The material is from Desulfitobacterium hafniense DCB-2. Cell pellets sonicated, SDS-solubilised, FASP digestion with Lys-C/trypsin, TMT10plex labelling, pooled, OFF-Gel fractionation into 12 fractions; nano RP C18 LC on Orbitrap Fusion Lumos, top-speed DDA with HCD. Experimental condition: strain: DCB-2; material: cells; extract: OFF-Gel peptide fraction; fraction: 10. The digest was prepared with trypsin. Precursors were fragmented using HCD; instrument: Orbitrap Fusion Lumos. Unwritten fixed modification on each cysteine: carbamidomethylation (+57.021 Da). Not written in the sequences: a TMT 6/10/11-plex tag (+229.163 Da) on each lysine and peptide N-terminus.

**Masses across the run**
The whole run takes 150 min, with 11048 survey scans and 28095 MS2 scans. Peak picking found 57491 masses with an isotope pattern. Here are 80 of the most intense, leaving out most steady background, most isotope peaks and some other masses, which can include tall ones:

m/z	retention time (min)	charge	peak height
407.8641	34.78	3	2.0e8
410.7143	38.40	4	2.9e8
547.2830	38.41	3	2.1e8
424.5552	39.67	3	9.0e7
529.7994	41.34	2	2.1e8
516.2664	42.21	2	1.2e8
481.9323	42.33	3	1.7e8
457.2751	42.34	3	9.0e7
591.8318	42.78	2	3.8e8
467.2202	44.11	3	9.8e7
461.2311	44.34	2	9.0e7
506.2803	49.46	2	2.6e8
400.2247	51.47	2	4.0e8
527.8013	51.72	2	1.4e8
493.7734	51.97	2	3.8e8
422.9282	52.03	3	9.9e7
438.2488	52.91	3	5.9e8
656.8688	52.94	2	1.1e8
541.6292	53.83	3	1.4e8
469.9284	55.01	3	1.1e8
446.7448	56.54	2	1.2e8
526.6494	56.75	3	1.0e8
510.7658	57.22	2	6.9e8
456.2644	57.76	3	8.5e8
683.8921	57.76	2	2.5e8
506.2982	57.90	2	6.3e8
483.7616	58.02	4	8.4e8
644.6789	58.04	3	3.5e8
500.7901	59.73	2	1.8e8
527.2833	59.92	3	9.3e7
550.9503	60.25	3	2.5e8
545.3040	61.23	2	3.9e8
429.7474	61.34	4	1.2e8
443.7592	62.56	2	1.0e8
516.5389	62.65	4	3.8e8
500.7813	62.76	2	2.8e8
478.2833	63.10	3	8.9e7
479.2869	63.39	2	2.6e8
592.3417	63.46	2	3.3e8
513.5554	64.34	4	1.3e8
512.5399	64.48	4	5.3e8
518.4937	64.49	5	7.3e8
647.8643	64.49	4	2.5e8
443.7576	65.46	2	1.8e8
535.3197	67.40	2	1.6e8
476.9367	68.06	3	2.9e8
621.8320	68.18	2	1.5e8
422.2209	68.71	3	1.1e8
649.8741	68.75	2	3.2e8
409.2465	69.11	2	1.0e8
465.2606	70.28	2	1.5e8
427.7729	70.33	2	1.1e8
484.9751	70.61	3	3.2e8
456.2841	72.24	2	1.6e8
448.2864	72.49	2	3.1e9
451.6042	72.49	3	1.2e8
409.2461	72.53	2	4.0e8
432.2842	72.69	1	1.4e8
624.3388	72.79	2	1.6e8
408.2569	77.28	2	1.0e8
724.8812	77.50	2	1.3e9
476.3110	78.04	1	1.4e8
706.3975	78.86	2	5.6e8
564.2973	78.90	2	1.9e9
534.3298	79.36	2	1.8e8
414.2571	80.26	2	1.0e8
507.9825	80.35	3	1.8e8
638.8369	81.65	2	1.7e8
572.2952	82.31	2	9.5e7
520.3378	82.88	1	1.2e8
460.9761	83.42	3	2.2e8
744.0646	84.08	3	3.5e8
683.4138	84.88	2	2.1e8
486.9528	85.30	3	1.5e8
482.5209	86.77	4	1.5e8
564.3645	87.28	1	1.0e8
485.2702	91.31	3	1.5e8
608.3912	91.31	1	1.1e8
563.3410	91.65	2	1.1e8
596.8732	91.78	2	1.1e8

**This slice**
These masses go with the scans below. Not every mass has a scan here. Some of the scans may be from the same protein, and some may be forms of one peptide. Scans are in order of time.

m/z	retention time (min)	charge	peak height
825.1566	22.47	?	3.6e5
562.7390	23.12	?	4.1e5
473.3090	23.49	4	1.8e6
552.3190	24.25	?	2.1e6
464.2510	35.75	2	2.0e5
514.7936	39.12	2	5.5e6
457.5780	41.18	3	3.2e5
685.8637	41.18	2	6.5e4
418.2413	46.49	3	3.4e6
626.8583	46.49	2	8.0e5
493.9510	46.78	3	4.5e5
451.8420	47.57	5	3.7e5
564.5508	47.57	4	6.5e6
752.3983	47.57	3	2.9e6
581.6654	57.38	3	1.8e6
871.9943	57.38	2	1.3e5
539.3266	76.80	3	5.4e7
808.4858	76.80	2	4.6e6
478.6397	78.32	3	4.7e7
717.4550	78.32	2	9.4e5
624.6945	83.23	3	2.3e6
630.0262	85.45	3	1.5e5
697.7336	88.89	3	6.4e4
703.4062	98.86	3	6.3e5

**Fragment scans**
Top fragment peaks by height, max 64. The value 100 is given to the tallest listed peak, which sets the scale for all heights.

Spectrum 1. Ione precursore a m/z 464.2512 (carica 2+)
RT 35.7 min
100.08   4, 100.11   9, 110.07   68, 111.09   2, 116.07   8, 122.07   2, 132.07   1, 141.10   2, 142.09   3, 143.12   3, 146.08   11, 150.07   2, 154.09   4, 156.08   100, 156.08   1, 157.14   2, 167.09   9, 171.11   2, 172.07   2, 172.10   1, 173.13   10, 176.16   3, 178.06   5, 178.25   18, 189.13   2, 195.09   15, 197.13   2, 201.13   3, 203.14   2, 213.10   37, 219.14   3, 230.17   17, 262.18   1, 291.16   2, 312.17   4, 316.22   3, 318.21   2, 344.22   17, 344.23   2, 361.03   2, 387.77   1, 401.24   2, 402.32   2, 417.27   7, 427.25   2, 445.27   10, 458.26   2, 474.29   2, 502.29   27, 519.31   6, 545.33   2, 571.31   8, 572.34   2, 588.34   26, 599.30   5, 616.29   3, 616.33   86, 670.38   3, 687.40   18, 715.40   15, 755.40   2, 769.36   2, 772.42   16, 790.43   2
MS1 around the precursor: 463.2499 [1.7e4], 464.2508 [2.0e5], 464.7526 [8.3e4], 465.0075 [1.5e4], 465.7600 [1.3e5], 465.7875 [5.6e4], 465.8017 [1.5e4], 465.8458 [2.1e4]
What each peak is:
* 156.08 = y1
* 213.10 = y2
* 312.17 = y3
* 344.22 = b1
* 445.27 = b2
* 502.29 = b3
* 616.33 = b4
* 715.40 = b5
* 772.42 = b6
* 195.09 = y2-H2O
* 427.25 = b2-H2O
* 599.30 = b4-NH3
* 755.40 = b6-NH3
* 316.22 = a1
* 417.27 = a2
* 474.29 = a3
* 588.34 = a4
* 687.40 = a5
* 172.07 = int(GN)
* 110.07 = imm(H)
* 230.17 = cleaved tag
Leading candidate: NTGNVGH
Reliability: almost certain
Could also be: -
Protein: Methyl-accepting chemotaxis sensory transducer (Dhaf_0686, B8FVW4)

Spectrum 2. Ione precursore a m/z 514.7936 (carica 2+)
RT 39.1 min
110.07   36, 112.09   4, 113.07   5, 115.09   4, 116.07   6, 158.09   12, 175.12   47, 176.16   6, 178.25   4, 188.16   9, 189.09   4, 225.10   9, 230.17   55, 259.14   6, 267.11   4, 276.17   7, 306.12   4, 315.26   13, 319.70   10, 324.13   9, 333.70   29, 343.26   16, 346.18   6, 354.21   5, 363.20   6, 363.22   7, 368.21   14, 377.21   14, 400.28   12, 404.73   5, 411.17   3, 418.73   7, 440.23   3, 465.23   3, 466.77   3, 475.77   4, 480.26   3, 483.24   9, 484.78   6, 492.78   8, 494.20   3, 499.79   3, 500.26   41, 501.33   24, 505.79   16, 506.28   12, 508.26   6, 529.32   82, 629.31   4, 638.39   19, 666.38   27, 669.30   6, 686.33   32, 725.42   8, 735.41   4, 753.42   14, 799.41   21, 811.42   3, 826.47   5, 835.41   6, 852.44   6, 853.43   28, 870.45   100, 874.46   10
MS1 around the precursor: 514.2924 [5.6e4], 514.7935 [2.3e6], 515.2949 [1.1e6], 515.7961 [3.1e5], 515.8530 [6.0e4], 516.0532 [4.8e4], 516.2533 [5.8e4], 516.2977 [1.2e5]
What each peak is:
* 175.12 = y1
* 276.17 = y2
* 363.20 = y3
* 500.26 = y4
* 629.31 = y5
* 686.33 = y6
* 343.26 = b1
* 400.28 = b2
* 529.32 = b3
* 666.38 = b4
* 333.70 = b4^2
* 753.42 = b5
* 377.21 = b5^2
* 158.09 = y1-NH3
* 259.14 = y2-NH3
* 346.18 = y3-NH3
* 483.24 = y4-NH3
* 669.30 = y6-NH3
* 735.41 = b5-H2O
* 368.21 = b5-H2O^2
* 418.73 = b6-H2O^2
* 315.26 = a1
* 501.33 = a3
* 638.39 = a4
* 725.42 = a5
* 505.79 = parent-H2O^2
* 506.28 = parent-NH3^2
* 189.09 = int(ST)
* 225.10 = int(HS)
* 267.11 = int(EH)
* 306.12 = int(GEH-H2O)
* 324.13 = int(GEH)
* 411.17 = int(GEHS)
* 110.07 = imm(H)
* 112.09 = imm(R-NH3)
* 230.17 = cleaved tag
Leading candidate: LGEHSTR
Reliability: almost certain
Could also be: -
Protein: Methyl-accepting chemotaxis sensory transducer (Dhaf_0686, B8FVW4)

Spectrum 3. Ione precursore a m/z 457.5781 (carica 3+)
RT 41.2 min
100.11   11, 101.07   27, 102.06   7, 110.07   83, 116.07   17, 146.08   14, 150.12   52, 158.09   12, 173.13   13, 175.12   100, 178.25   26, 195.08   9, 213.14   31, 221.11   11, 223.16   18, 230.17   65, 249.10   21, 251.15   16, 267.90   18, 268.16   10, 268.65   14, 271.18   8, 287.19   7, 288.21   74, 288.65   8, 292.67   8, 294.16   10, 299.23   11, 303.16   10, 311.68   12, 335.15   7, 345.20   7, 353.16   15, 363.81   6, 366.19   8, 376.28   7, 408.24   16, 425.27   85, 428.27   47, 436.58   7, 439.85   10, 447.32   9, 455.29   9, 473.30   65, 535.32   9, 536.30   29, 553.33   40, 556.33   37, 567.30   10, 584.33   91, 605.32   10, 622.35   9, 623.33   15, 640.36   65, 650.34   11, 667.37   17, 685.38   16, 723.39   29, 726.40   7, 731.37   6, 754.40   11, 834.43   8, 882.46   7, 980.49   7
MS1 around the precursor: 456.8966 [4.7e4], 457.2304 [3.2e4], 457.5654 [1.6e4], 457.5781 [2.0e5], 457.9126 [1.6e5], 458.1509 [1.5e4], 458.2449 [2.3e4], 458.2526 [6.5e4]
What each peak is:
* 175.12 = y1
* 288.21 = y2
* 425.27 = y3
* 213.14 = y3^2
* 553.33 = y4
* 640.36 = y5
* 584.33 = b3
* 731.37 = b4
* 158.09 = y1-NH3
* 271.18 = y2-NH3
* 408.24 = y3-NH3
* 535.32 = y4-H2O
* 536.30 = y4-NH3
* 268.65 = y4-NH3^2
* 622.35 = y5-H2O
* 623.33 = y5-NH3
* 311.68 = y5-H2O^2
* 723.39 = y6-CH4SO
* 980.49 = y8-CH4SO
* 567.30 = b3-NH3
* 667.37 = b4-CH4SO
* 754.40 = b5-CH4SO
* 882.46 = b6-CH4SO
* 299.23 = a1
* 428.27 = a2
* 556.33 = a3
* 223.16 = int(HI-CO)
* 251.15 = int(HI)
* 335.15 = int(SQH-H2O)
* 353.16 = int(SQH)
* 101.07 = imm(Q)
* 102.06 = imm(E)
* 110.07 = imm(H)
* 230.17 = cleaved tag
Leading candidate: PEQM(ox)SQHIR
Reliability: almost certain
Could also be: -
Protein: 3-chloro-4-hydroxyphenylacetate reductive dehalogenase (cprA, P81594)

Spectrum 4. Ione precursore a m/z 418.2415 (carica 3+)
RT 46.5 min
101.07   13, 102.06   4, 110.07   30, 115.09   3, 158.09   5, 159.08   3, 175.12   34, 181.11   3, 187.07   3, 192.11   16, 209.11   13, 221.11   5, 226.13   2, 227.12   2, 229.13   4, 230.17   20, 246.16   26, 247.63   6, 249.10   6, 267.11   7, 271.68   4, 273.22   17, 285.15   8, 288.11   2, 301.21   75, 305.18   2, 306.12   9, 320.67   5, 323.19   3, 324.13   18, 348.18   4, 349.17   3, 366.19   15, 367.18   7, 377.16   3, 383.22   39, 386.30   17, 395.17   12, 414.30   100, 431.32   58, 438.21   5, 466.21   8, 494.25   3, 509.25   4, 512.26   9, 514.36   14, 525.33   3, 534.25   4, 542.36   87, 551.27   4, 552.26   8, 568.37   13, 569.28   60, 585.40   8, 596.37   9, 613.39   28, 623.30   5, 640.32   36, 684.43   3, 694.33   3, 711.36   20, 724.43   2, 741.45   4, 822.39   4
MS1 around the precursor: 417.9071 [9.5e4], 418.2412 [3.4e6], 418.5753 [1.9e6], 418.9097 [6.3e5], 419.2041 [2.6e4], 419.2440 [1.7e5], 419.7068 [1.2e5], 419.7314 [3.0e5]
What each peak is:
* 175.12 = y1
* 246.16 = y2
* 383.22 = y3
* 192.11 = y3^2
* 512.26 = y4
* 569.28 = y5
* 285.15 = y5^2
* 640.32 = y6
* 320.67 = y6^2
* 711.36 = y7
* 301.21 = b1
* 414.30 = b2
* 542.36 = b3
* 613.39 = b4
* 684.43 = b5
* 741.45 = b6
* 158.09 = y1-NH3
* 229.13 = y2-NH3
* 366.19 = y3-NH3
* 494.25 = y4-H2O
* 247.63 = y4-H2O^2
* 551.27 = y5-H2O
* 552.26 = y5-NH3
* 623.30 = y6-NH3
* 694.33 = y7-NH3
* 822.39 = y8-NH3
* 525.33 = b3-NH3
* 596.37 = b4-NH3
* 724.43 = b6-NH3
* 273.22 = a1
* 386.30 = a2
* 514.36 = a3
* 585.40 = a4
* 159.08 = int(GE-CO)
* 181.11 = int(HA-CO)
* 187.07 = int(GE)
* 209.11 = int(HA)
* 249.10 = int(EH-H2O)
* 267.11 = int(EH)
* 306.12 = int(GEH-H2O)
* 324.13 = int(GEH)
* 395.17 = int(AGEH)
* 101.07 = imm(Q)
* 102.06 = imm(E)
* 110.07 = imm(H)
* 230.17 = cleaved tag
Leading candidate: ALQAAGEHAR
Reliability: almost certain
Could also be: -
Protein: Riboflavin biosynthesis protein RibD (Dhaf_2808, B8FXB3)

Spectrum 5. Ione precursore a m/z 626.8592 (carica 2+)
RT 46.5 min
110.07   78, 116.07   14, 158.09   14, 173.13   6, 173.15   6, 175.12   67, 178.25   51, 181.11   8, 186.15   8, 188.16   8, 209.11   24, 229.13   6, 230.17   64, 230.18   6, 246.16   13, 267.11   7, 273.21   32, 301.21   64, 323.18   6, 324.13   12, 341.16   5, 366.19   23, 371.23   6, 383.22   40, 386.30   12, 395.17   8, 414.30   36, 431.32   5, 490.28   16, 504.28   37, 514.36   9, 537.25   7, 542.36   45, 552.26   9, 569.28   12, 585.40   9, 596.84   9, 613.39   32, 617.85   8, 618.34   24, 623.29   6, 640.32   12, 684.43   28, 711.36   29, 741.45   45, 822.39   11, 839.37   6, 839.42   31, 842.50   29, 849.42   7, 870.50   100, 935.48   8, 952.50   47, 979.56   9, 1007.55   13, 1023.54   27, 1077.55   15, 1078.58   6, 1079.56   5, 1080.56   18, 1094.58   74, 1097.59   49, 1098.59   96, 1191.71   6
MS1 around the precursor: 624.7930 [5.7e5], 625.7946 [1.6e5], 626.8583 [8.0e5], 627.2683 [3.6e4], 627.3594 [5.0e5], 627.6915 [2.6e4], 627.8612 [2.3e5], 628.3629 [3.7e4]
Same neutral mass as scan 4, in a different charge state and at about the same time. Shared peaks include scan 4's b5, b6, y1, y2, y3, y5, y6 and y7.
What each peak is:
* 175.12 = y1
* 246.16 = y2
* 383.22 = y3
* 569.28 = y5
* 640.32 = y6
* 711.36 = y7
* 839.42 = y8
* 952.50 = y9
* 301.21 = b1
* 414.30 = b2
* 542.36 = b3
* 613.39 = b4
* 684.43 = b5
* 741.45 = b6
* 870.50 = b7
* 1007.55 = b8
* 504.28 = b8^2
* 1078.58 = b9
* 158.09 = y1-NH3
* 229.13 = y2-NH3
* 366.19 = y3-NH3
* 552.26 = y5-NH3
* 623.29 = y6-NH3
* 822.39 = y8-NH3
* 935.48 = y9-NH3
* 273.21 = a1
* 386.30 = a2
* 514.36 = a3
* 585.40 = a4
* 842.50 = a7
* 979.56 = a8
* 617.85 = parent-H2O^2
* 618.34 = parent-NH3^2
* 181.11 = int(HA-CO)
* 209.11 = int(HA)
* 267.11 = int(EH)
* 324.13 = int(GEH)
* 395.17 = int(AGEH)
* 110.07 = imm(H)
* 230.17 = cleaved tag
Leading candidate: ALQAAGEHAR
Reliability: almost certain
Could also be: -
Protein: Riboflavin biosynthesis protein RibD (Dhaf_2808, B8FXB3)

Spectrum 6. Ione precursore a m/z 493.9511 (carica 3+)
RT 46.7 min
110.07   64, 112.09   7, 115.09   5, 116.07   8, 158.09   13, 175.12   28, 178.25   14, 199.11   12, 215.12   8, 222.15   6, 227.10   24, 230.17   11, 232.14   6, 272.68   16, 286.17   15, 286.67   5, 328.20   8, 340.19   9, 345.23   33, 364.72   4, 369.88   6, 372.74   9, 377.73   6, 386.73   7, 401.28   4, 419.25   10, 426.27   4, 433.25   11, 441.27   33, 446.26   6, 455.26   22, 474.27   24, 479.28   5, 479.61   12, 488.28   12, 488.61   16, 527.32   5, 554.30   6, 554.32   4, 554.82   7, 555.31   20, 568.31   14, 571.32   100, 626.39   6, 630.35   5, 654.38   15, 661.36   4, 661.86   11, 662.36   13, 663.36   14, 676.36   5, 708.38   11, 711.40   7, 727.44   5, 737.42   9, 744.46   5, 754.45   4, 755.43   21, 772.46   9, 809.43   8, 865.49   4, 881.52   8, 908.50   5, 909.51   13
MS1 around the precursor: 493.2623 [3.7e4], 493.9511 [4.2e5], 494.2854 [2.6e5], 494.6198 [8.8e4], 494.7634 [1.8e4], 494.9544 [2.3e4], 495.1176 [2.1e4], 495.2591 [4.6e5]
What each peak is:
* 175.12 = y1
* 232.14 = y2
* 345.23 = y3
* 474.27 = y4
* 571.32 = y5
* 286.17 = y5^2
* 708.38 = y6
* 809.43 = y7
* 908.50 = y8
* 222.15 = b2^2
* 286.67 = b3^2
* 772.46 = b5
* 386.73 = b5^2
* 909.51 = b6
* 455.26 = b6^2
* 568.31 = b8^2
* 158.09 = y1-NH3
* 215.12 = y2-NH3
* 328.20 = y3-NH3
* 554.30 = y5-NH3
* 426.27 = b2-NH3
* 555.31 = b3-NH3
* 654.38 = b4-NH3
* 754.45 = b5-H2O
* 755.43 = b5-NH3
* 377.73 = b5-H2O^2
* 446.26 = b6-H2O^2
* 744.46 = a5
* 881.52 = a6
* 488.28 = parent-NH3^3
* 199.11 = int(PE-CO)
* 227.10 = int(PE)
* 340.19 = int(PEL)
* 110.07 = imm(H)
* 112.09 = imm(R-NH3)
* 230.17 = cleaved tag
* 488.61 = parent-NH3^3+i
Leading candidate: GREVTHPELGR
Reliability: almost certain
Could also be: -
Protein: Translation initiation factor IF-3 (infC, B8FZK0)

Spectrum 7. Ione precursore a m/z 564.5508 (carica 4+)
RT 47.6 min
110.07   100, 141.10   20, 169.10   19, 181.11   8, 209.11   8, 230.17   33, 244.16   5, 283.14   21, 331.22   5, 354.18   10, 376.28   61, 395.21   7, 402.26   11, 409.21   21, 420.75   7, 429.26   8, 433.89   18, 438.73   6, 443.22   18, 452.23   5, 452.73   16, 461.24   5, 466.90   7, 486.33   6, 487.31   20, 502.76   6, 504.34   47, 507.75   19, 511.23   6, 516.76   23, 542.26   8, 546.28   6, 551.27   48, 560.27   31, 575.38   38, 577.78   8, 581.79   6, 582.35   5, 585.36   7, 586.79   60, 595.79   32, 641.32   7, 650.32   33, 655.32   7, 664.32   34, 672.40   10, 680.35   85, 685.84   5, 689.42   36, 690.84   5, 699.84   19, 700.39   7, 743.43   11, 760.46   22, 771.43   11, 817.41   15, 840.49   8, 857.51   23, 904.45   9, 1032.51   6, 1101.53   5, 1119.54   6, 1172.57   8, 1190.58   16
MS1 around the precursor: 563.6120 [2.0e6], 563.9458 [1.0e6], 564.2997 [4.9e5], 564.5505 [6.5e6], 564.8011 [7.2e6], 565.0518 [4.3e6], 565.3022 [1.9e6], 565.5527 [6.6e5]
What each peak is:
* 376.28 = y1
* 504.34 = y2
* 575.38 = y3
* 689.42 = y4
* 760.46 = y5
* 857.51 = y6
* 429.26 = y6^2
* 331.22 = b1
* 402.26 = b2
* 680.35 = b4
* 817.41 = b5
* 409.21 = b5^2
* 904.45 = b6
* 452.73 = b6^2
* 1032.51 = b7
* 516.76 = b7^2
* 1119.54 = b8
* 560.27 = b8^2
* 1190.58 = b9
* 595.79 = b9^2
* 664.32 = b10^2
* 443.22 = b10^3
* 699.84 = b11^2
* 466.90 = b11^3
* 486.33 = y2-H2O
* 487.31 = y2-NH3
* 244.16 = y2-NH3^2
* 672.40 = y4-NH3
* 743.43 = y5-NH3
* 840.49 = y6-NH3
* 420.75 = y6-NH3^2
* 507.75 = b7-H2O^2
* 1101.53 = b8-H2O
* 551.27 = b8-H2O^2
* 1172.57 = b9-H2O
* 586.79 = b9-H2O^2
* 655.32 = b10-H2O^2
* 690.84 = b11-H2O^2
* 141.10 = int(AP-CO)
* 169.10 = int(AP)
* 181.11 = int(AH-CO)
* 209.11 = int(AH)
* 283.14 = int(PAN)
* 354.18 = int(APAN)
* 110.07 = imm(H)
* 230.17 = cleaved tag
Leading candidate: TAYDHSQSAHAPANAQK
Reliability: almost certain
Could also be: -
Protein: Tail fiber protein (Dhaf_4815, B8FZ58)

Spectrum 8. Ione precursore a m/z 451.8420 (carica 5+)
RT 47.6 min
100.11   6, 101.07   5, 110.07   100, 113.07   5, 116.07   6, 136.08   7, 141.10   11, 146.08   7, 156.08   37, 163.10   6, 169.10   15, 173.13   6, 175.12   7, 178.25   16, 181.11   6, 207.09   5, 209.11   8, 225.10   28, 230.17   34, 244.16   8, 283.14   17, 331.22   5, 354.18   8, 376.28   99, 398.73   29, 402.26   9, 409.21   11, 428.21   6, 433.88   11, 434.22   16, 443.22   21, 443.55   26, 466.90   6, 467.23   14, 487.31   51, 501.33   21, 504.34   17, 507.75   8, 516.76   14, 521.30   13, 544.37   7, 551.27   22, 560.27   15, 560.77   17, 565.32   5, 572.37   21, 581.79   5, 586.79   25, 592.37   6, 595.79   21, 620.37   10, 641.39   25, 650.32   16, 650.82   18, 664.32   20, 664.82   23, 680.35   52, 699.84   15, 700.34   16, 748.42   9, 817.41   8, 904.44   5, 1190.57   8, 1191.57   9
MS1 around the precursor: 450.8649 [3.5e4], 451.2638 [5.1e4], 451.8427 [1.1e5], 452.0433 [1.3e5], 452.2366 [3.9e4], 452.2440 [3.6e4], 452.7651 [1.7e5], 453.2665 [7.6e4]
Same neutral mass as scan 7, in a different charge state and at about the same time. Recurring here: that scan's b9, b9^2, b10^2, b10^3, b11^2, b11^3, y1 and y2.
What each peak is:
* 376.28 = y1
* 504.34 = y2
* 331.22 = b1
* 402.26 = b2
* 565.32 = b3
* 680.35 = b4
* 817.41 = b5
* 409.21 = b5^2
* 904.44 = b6
* 516.76 = b7^2
* 560.27 = b8^2
* 1190.57 = b9
* 595.79 = b9^2
* 664.32 = b10^2
* 443.22 = b10^3
* 699.84 = b11^2
* 466.90 = b11^3
* 487.31 = y2-NH3
* 244.16 = y2-NH3^2
* 507.75 = b7-H2O^2
* 551.27 = b8-H2O^2
* 586.79 = b9-H2O^2
* 141.10 = int(AP-CO)
* 169.10 = int(AP)
* 181.11 = int(AH-CO)
* 207.09 = int(HS-H2O)
* 209.11 = int(AH)
* 225.10 = int(HS)
* 283.14 = int(PAN)
* 354.18 = int(APAN)
* 101.07 = imm(Q)
* 110.07 = imm(H)
* 136.08 = imm(Y)
* 230.17 = cleaved tag
* 443.55 = b10^3+i
* 560.77 = b8^2+i
* 664.82 = b10^2+i
* 700.34 = b11^2+i
* 1191.57 = b9+i
Leading candidate: TAYDHSQSAHAPANAQK
Reliability: almost certain
Could also be: -
Protein: Tail fiber protein (Dhaf_4815, B8FZ58)

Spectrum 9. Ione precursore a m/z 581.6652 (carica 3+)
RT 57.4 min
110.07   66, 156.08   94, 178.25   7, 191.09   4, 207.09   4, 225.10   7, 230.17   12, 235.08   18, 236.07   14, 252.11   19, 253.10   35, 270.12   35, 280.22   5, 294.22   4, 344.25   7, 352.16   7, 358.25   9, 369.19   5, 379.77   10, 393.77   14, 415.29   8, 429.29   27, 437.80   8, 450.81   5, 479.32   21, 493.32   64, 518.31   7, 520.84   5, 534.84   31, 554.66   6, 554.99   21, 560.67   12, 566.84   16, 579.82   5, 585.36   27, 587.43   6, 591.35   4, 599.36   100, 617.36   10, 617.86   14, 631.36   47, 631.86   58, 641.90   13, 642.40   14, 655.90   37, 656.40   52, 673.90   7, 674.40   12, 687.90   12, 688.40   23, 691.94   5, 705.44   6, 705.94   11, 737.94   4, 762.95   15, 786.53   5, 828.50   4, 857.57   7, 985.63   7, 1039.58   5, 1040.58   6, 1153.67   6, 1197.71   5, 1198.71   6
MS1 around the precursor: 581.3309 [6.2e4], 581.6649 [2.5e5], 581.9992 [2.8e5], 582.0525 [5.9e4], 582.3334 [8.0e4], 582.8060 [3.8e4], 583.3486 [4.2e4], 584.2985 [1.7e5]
What each peak is:
* 156.08 = y1
* 270.12 = y2
* 369.19 = y3
* 587.43 = b1
* 294.22 = b1^2
* 358.25 = b2^2
* 786.53 = b3
* 393.77 = b3^2
* 857.57 = b4
* 429.29 = b4^2
* 985.63 = b5
* 493.32 = b5^2
* 566.84 = b6^2
* 631.36 = b7^2
* 687.90 = b8^2
* 252.11 = y2-H2O
* 253.10 = y2-NH3
* 352.16 = y3-NH3
* 1197.71 = b7-CH4SO
* 110.07 = imm(H)
* 230.17 = cleaved tag
* 631.86 = b7^2+i
* 1198.71 = b7-CH4SO+i
Leading candidate: KQAAQM(ox)ELVNH
Reliability: almost certain
Could also be: -
Protein: Methyl-accepting chemotaxis sensory transducer (Dhaf_0686, B8FVW4)

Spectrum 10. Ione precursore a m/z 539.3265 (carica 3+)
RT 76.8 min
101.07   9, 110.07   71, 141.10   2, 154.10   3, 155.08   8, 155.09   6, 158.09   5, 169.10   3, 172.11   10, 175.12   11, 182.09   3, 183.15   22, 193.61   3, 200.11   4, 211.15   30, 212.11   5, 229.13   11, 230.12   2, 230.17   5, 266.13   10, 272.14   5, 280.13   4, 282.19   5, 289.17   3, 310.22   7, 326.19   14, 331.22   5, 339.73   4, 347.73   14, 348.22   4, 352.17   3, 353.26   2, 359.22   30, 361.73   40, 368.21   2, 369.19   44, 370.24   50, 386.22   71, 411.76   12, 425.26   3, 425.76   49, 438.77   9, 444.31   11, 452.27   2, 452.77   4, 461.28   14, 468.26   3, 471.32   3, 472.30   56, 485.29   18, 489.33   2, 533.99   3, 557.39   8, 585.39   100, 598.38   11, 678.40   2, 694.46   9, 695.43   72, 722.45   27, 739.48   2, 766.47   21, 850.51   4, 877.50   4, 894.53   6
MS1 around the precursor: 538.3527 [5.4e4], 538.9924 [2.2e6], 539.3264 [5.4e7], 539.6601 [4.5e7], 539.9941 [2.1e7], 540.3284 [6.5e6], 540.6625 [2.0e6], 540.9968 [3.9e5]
What each peak is:
* 175.12 = y1
* 289.17 = y3
* 386.22 = y4
* 193.61 = y4^2
* 485.29 = y5
* 598.38 = y6
* 695.43 = y7
* 348.22 = y7^2
* 766.47 = y8
* 894.53 = y9
* 359.22 = b1
* 472.30 = b2
* 585.39 = b3
* 722.45 = b4
* 361.73 = b4^2
* 850.51 = b5
* 425.76 = b5^2
* 461.28 = b6^2
* 158.09 = y1-NH3
* 272.14 = y3-NH3
* 368.21 = y4-H2O
* 369.19 = y4-NH3
* 468.26 = y5-NH3
* 678.40 = y7-NH3
* 877.50 = y9-NH3
* 452.27 = b6-H2O^2
* 452.77 = b6-NH3^2
* 331.22 = a1
* 444.31 = a2
* 557.39 = a3
* 694.46 = a4
* 141.10 = int(AP-CO)
* 155.08 = int(PG)
* 169.10 = int(AP)
* 172.11 = int(QA-CO)
* 183.15 = int(PL-CO)
* 200.11 = int(QA)
* 211.15 = int(PL)
* 212.11 = int(PGG)
* 266.13 = int(HQ)
* 282.19 = int(APL)
* 310.22 = int(PLV)
* 101.07 = imm(Q)
* 110.07 = imm(H)
* 230.17 = cleaved tag
Leading candidate: EILHQAPLVPGGR
Reliability: almost certain
Could also be: -
Protein: Precorrin-6y C5,15-methyltransferase (Decarboxylating), CbiE subunit (Dhaf_1296, B8G234)

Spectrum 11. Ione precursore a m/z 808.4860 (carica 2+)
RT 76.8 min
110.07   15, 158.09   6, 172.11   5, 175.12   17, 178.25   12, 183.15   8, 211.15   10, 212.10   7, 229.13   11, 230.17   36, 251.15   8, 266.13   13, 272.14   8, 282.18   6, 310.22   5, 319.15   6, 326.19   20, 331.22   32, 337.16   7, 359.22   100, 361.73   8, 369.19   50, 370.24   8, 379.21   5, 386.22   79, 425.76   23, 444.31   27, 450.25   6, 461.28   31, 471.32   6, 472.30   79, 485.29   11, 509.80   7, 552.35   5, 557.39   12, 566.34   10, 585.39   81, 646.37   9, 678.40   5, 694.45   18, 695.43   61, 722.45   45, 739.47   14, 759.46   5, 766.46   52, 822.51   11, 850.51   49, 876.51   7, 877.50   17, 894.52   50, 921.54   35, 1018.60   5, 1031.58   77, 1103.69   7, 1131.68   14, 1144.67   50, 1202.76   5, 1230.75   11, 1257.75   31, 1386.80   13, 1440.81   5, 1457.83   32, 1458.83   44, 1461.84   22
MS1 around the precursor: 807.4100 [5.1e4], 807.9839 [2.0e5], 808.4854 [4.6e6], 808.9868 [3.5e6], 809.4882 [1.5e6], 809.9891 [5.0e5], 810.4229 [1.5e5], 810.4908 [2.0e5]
Same neutral mass as scan 10, in a different charge state and at about the same time. Shared peaks include scan 10's b5, b6^2, y1, y4, y5, y7, y8 and y9.
What each peak is:
* 175.12 = y1
* 386.22 = y4
* 485.29 = y5
* 695.43 = y7
* 766.46 = y8
* 894.52 = y9
* 1031.58 = y10
* 1144.67 = y11
* 1257.75 = y12
* 359.22 = b1
* 472.30 = b2
* 585.39 = b3
* 722.45 = b4
* 850.51 = b5
* 921.54 = b6
* 461.28 = b6^2
* 1018.60 = b7
* 509.80 = b7^2
* 1131.68 = b8
* 566.34 = b8^2
* 1230.75 = b9
* 158.09 = y1-NH3
* 272.14 = y3-NH3
* 369.19 = y4-NH3
* 678.40 = y7-NH3
* 877.50 = y9-NH3
* 331.22 = a1
* 444.31 = a2
* 557.39 = a3
* 694.45 = a4
* 822.51 = a5
* 1103.69 = a8
* 1202.76 = a9
* 183.15 = int(PL-CO)
* 211.15 = int(PL)
* 212.10 = int(PGG)
* 251.15 = int(LH)
* 266.13 = int(HQ)
* 282.18 = int(APL)
* 310.22 = int(PLV)
* 337.16 = int(HQA)
* 379.21 = int(LHQ)
* 450.25 = int(LHQA)
* 110.07 = imm(H)
* 230.17 = cleaved tag
Leading candidate: EILHQAPLVPGGR
Reliability: almost certain
Could also be: -
Protein: Precorrin-6y C5,15-methyltransferase (Decarboxylating), CbiE subunit (Dhaf_1296, B8G234)

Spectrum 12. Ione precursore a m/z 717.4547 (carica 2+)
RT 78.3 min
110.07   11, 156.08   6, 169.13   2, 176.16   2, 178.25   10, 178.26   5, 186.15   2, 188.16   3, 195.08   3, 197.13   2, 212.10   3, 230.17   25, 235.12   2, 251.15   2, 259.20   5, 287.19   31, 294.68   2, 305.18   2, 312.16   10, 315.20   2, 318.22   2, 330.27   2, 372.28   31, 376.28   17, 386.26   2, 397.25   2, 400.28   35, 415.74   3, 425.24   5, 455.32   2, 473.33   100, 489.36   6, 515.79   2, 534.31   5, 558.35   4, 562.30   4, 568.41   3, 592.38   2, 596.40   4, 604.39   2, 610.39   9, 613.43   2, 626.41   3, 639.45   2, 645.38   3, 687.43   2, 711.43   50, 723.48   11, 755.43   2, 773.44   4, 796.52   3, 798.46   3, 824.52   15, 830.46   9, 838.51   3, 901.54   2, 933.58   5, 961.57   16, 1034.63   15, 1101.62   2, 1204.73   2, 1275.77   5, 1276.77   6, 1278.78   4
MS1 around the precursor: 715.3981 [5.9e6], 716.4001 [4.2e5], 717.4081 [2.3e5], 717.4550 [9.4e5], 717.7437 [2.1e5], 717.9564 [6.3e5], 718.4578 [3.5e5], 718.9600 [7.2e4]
What each peak is:
* 376.28 = y1
* 473.33 = y2
* 610.39 = y3
* 723.48 = y4
* 838.51 = y5
* 1034.63 = y7
* 287.19 = b1
* 400.28 = b2
* 596.40 = b4
* 711.43 = b5
* 824.52 = b6
* 961.57 = b7
* 455.32 = y2-H2O
* 592.38 = y3-H2O
* 259.20 = a1
* 372.28 = a2
* 568.41 = a4
* 796.52 = a6
* 933.58 = a7
* 169.13 = int(PV-CO)
* 197.13 = int(PV)
* 235.12 = int(HP)
* 251.15 = int(IH)
* 312.16 = int(PVD)
* 425.24 = int(IPVD)
* 562.30 = int(PVDIH)
* 110.07 = imm(H)
* 230.17 = cleaved tag
Leading candidate: GIPVDIHPK
Reliability: almost certain
Could also be: -
Protein: DNA gyrase subunit B (gyrB, B8FXX0)

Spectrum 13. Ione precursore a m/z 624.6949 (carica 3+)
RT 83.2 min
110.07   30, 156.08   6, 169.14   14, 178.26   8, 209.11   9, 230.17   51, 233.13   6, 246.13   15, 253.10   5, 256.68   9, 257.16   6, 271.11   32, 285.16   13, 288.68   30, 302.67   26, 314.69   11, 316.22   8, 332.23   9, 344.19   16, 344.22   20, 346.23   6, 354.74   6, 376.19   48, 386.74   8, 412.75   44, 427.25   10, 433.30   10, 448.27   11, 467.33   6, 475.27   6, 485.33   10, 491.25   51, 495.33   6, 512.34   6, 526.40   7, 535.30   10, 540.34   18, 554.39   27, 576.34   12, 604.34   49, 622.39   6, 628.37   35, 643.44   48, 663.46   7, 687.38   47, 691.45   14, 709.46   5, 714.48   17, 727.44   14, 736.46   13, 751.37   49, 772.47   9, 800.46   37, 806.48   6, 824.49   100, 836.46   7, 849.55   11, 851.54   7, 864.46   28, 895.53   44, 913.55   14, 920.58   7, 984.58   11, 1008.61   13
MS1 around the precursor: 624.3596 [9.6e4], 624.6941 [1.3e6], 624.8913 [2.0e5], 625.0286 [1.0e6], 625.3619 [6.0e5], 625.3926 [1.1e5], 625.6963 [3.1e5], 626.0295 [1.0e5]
What each peak is:
* 271.11 = y2
* 628.37 = y3
* 314.69 = y3^2
* 727.44 = y4
* 824.49 = y5
* 412.75 = y5^2
* 895.53 = y6
* 448.27 = y6^2
* 1008.61 = y7
* 344.22 = b1
* 491.25 = b2
* 604.34 = b3
* 751.37 = b4
* 864.46 = b5
* 253.10 = y2-H2O
* 806.48 = y5-H2O
* 427.25 = b2-CH4SO
* 540.34 = b3-CH4SO
* 687.38 = b4-CH4SO
* 800.46 = b5-CH4SO
* 913.55 = b6-CH4SO
* 984.58 = b7-CH4SO
* 316.22 = a1
* 576.34 = a3
* 836.46 = a5
* 467.33 = int(KH-CO)
* 495.33 = int(KH)
* 554.39 = int(PVK)
* 691.45 = int(PVKH)
* 110.07 = imm(H)
* 230.17 = cleaved tag
Leading candidate: NM(ox)IM(ox)ILAPVKHD
Reliability: almost certain
Could also be: -
Protein: Translation initiation factor IF-3 (infC, B8FZK0)

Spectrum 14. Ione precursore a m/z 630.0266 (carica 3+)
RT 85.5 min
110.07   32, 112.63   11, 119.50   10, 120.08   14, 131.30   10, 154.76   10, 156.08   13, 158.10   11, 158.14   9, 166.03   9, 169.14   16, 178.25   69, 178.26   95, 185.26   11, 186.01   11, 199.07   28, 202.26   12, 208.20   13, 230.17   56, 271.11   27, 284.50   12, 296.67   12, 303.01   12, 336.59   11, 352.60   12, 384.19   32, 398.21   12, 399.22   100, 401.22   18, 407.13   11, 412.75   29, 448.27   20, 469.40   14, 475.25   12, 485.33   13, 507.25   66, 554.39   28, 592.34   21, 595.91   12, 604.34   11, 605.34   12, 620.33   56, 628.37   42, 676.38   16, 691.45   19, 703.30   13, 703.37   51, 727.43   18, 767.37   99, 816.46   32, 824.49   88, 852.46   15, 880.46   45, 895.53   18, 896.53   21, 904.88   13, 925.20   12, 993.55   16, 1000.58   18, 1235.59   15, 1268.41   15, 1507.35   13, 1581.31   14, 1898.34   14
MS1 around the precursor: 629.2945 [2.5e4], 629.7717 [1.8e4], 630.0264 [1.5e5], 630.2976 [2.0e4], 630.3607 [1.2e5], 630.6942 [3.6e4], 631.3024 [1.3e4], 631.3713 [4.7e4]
Against scan 13, this peptide measures about 16.00 Da heavier. Shared peaks include scan 13's y2, y3, y4, y5, y5^2, y6 and y6^2. Moved by the same mass: that scan's b2 to 507.25, b3 to 620.33, b4 to 767.37, b5 to 880.46.
What each peak is:
* 271.11 = y2
* 628.37 = y3
* 727.43 = y4
* 824.49 = y5
* 412.75 = y5^2
* 895.53 = y6
* 448.27 = y6^2
* 507.25 = b2
* 620.33 = b3
* 767.37 = b4
* 880.46 = b5
* 993.55 = b6
* 703.37 = b4-CH4SO
* 816.46 = b5-CH4SO
* 1000.58 = b7-CH4SO
* 592.34 = a3
* 852.46 = a5
* 554.39 = int(PVK)
* 691.45 = int(PVKH)
* 110.07 = imm(H)
* 230.17 = cleaved tag
Leading candidate: NM(diox)IM(ox)ILAPVKHD
Reliability: highly likely
Could also be: -
Protein: Translation initiation factor IF-3 (infC, B8FZK0)

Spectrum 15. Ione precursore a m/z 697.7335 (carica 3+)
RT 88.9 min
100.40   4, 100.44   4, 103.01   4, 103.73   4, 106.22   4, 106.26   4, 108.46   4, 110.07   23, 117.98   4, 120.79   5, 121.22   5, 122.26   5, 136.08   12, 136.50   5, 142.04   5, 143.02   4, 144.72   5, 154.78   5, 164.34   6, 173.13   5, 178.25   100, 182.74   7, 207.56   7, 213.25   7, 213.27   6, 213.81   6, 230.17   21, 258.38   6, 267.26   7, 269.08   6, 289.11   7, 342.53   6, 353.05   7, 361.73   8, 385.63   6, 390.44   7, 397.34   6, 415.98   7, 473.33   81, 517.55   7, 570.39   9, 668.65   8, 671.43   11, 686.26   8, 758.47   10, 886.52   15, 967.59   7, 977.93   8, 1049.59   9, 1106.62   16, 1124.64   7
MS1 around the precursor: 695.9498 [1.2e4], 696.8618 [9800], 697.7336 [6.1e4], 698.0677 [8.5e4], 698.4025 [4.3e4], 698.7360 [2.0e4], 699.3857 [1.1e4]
What each peak is:
* 473.33 = y2
* 570.39 = b3
* 671.43 = b4
* 758.47 = b5
* 886.52 = b6
* 1049.59 = b7
* 1106.62 = b8
* 110.07 = imm(H)
* 136.08 = imm(Y)
* 230.17 = cleaved tag
Leading candidate: LINTSQYGVEFHPK
Reliability: almost certain
Could also be: -
Protein: FAD dependent oxidoreductase (Dhaf_0834, B8FX11)

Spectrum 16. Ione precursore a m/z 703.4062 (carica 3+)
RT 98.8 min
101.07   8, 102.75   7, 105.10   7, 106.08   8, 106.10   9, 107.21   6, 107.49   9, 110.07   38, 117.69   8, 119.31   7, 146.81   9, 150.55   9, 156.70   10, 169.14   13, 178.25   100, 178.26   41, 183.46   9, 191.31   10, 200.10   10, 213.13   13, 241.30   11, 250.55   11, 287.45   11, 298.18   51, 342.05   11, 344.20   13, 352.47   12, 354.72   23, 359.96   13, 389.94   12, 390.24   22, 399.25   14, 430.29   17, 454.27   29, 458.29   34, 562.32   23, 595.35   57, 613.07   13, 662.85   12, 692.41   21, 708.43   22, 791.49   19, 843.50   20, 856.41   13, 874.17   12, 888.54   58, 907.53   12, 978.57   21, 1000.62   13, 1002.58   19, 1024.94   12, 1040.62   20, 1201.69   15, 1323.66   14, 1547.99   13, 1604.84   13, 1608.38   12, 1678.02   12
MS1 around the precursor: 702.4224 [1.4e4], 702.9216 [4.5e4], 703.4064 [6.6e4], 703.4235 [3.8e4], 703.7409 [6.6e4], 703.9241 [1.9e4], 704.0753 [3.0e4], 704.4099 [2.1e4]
What each peak is:
* 692.41 = y6
* 791.49 = y7
* 888.54 = y8
* 1002.58 = y9
* 1201.69 = y11
* 458.29 = b2
* 595.35 = b3
* 298.18 = b3^2
* 708.43 = b4
* 354.72 = b4^2
* 390.24 = b5^2
* 907.53 = b6
* 454.27 = b6^2
* 978.57 = b7
* 430.29 = a2
* 200.10 = int(AQ)
* 344.20 = int(PVF)
* 101.07 = imm(Q)
* 110.07 = imm(H)
Leading candidate: DIHLAQAQNPVFILSGR
Reliability: almost certain
Could also be: -
Protein: Precorrin-6y C5,15-methyltransferase (Decarboxylating), CbiE subunit (Dhaf_1296, B8G234)

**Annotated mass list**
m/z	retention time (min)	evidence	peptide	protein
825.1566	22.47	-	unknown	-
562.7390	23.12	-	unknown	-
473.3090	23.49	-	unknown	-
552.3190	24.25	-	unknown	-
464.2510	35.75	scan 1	NTGNVGH	Methyl-accepting chemotaxis sensory transducer (B8FVW4)
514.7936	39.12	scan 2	LGEHSTR	Methyl-accepting chemotaxis sensory transducer (B8FVW4)
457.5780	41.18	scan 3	PEQM(ox)SQHIR	cprA
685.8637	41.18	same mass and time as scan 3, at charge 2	PEQM(ox)SQHIR	cprA
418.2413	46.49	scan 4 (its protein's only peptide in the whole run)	ALQAAGEHAR	Riboflavin biosynthesis protein RibD (B8FXB3) (rests on one peptide)
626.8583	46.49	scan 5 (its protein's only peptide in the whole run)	ALQAAGEHAR	Riboflavin biosynthesis protein RibD (B8FXB3) (rests on one peptide)
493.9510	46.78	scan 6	GREVTHPELGR	infC
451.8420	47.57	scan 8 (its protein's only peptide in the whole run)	TAYDHSQSAHAPANAQK	Tail fiber protein (B8FZ58) (rests on one peptide)
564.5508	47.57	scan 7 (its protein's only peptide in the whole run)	TAYDHSQSAHAPANAQK	Tail fiber protein (B8FZ58) (rests on one peptide)
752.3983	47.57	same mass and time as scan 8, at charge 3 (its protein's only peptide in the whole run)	TAYDHSQSAHAPANAQK	Tail fiber protein (B8FZ58) (rests on one peptide)
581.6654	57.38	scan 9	KQAAQM(ox)ELVNH	Methyl-accepting chemotaxis sensory transducer (B8FVW4)
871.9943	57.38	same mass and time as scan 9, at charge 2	KQAAQM(ox)ELVNH	Methyl-accepting chemotaxis sensory transducer (B8FVW4)
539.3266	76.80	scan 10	EILHQAPLVPGGR	Precorrin-6y C5,15-methyltransferase (Decarboxylating), CbiE subunit (B8G234)
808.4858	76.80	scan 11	EILHQAPLVPGGR	Precorrin-6y C5,15-methyltransferase (Decarboxylating), CbiE subunit (B8G234)
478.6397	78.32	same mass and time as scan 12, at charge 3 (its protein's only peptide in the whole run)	GIPVDIHPK	gyrB (rests on one peptide)
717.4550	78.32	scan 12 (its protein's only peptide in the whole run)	GIPVDIHPK	gyrB (rests on one peptide)
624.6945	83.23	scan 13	NM(ox)IM(ox)ILAPVKHD	infC
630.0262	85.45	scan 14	NM(diox)IM(ox)ILAPVKHD	infC
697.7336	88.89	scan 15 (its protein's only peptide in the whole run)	LINTSQYGVEFHPK	FAD dependent oxidoreductase (B8FX11) (rests on one peptide)
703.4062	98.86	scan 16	DIHLAQAQNPVFILSGR	Precorrin-6y C5,15-methyltransferase (Decarboxylating), CbiE subunit (B8G234)

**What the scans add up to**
- Scans 1, 2 and 9: 3 peptides of Methyl-accepting chemotaxis sensory transducer (Dhaf_0686, B8FVW4). These scans cover residues 188-194, 234-240 and 394-404 of its 425 residues.
- Scans 6, 13 and 14: 2 peptides of Translation initiation factor IF-3 (infC, B8FZK0). These scans cover residues 151-161 and 187-198 of its 198 residues.
- Scans 10, 11 and 16: 2 peptides of Precorrin-6y C5,15-methyltransferase (Decarboxylating), CbiE subunit (Dhaf_1296, B8G234). These scans cover residues 383-395 and 436-452 of its 455 residues.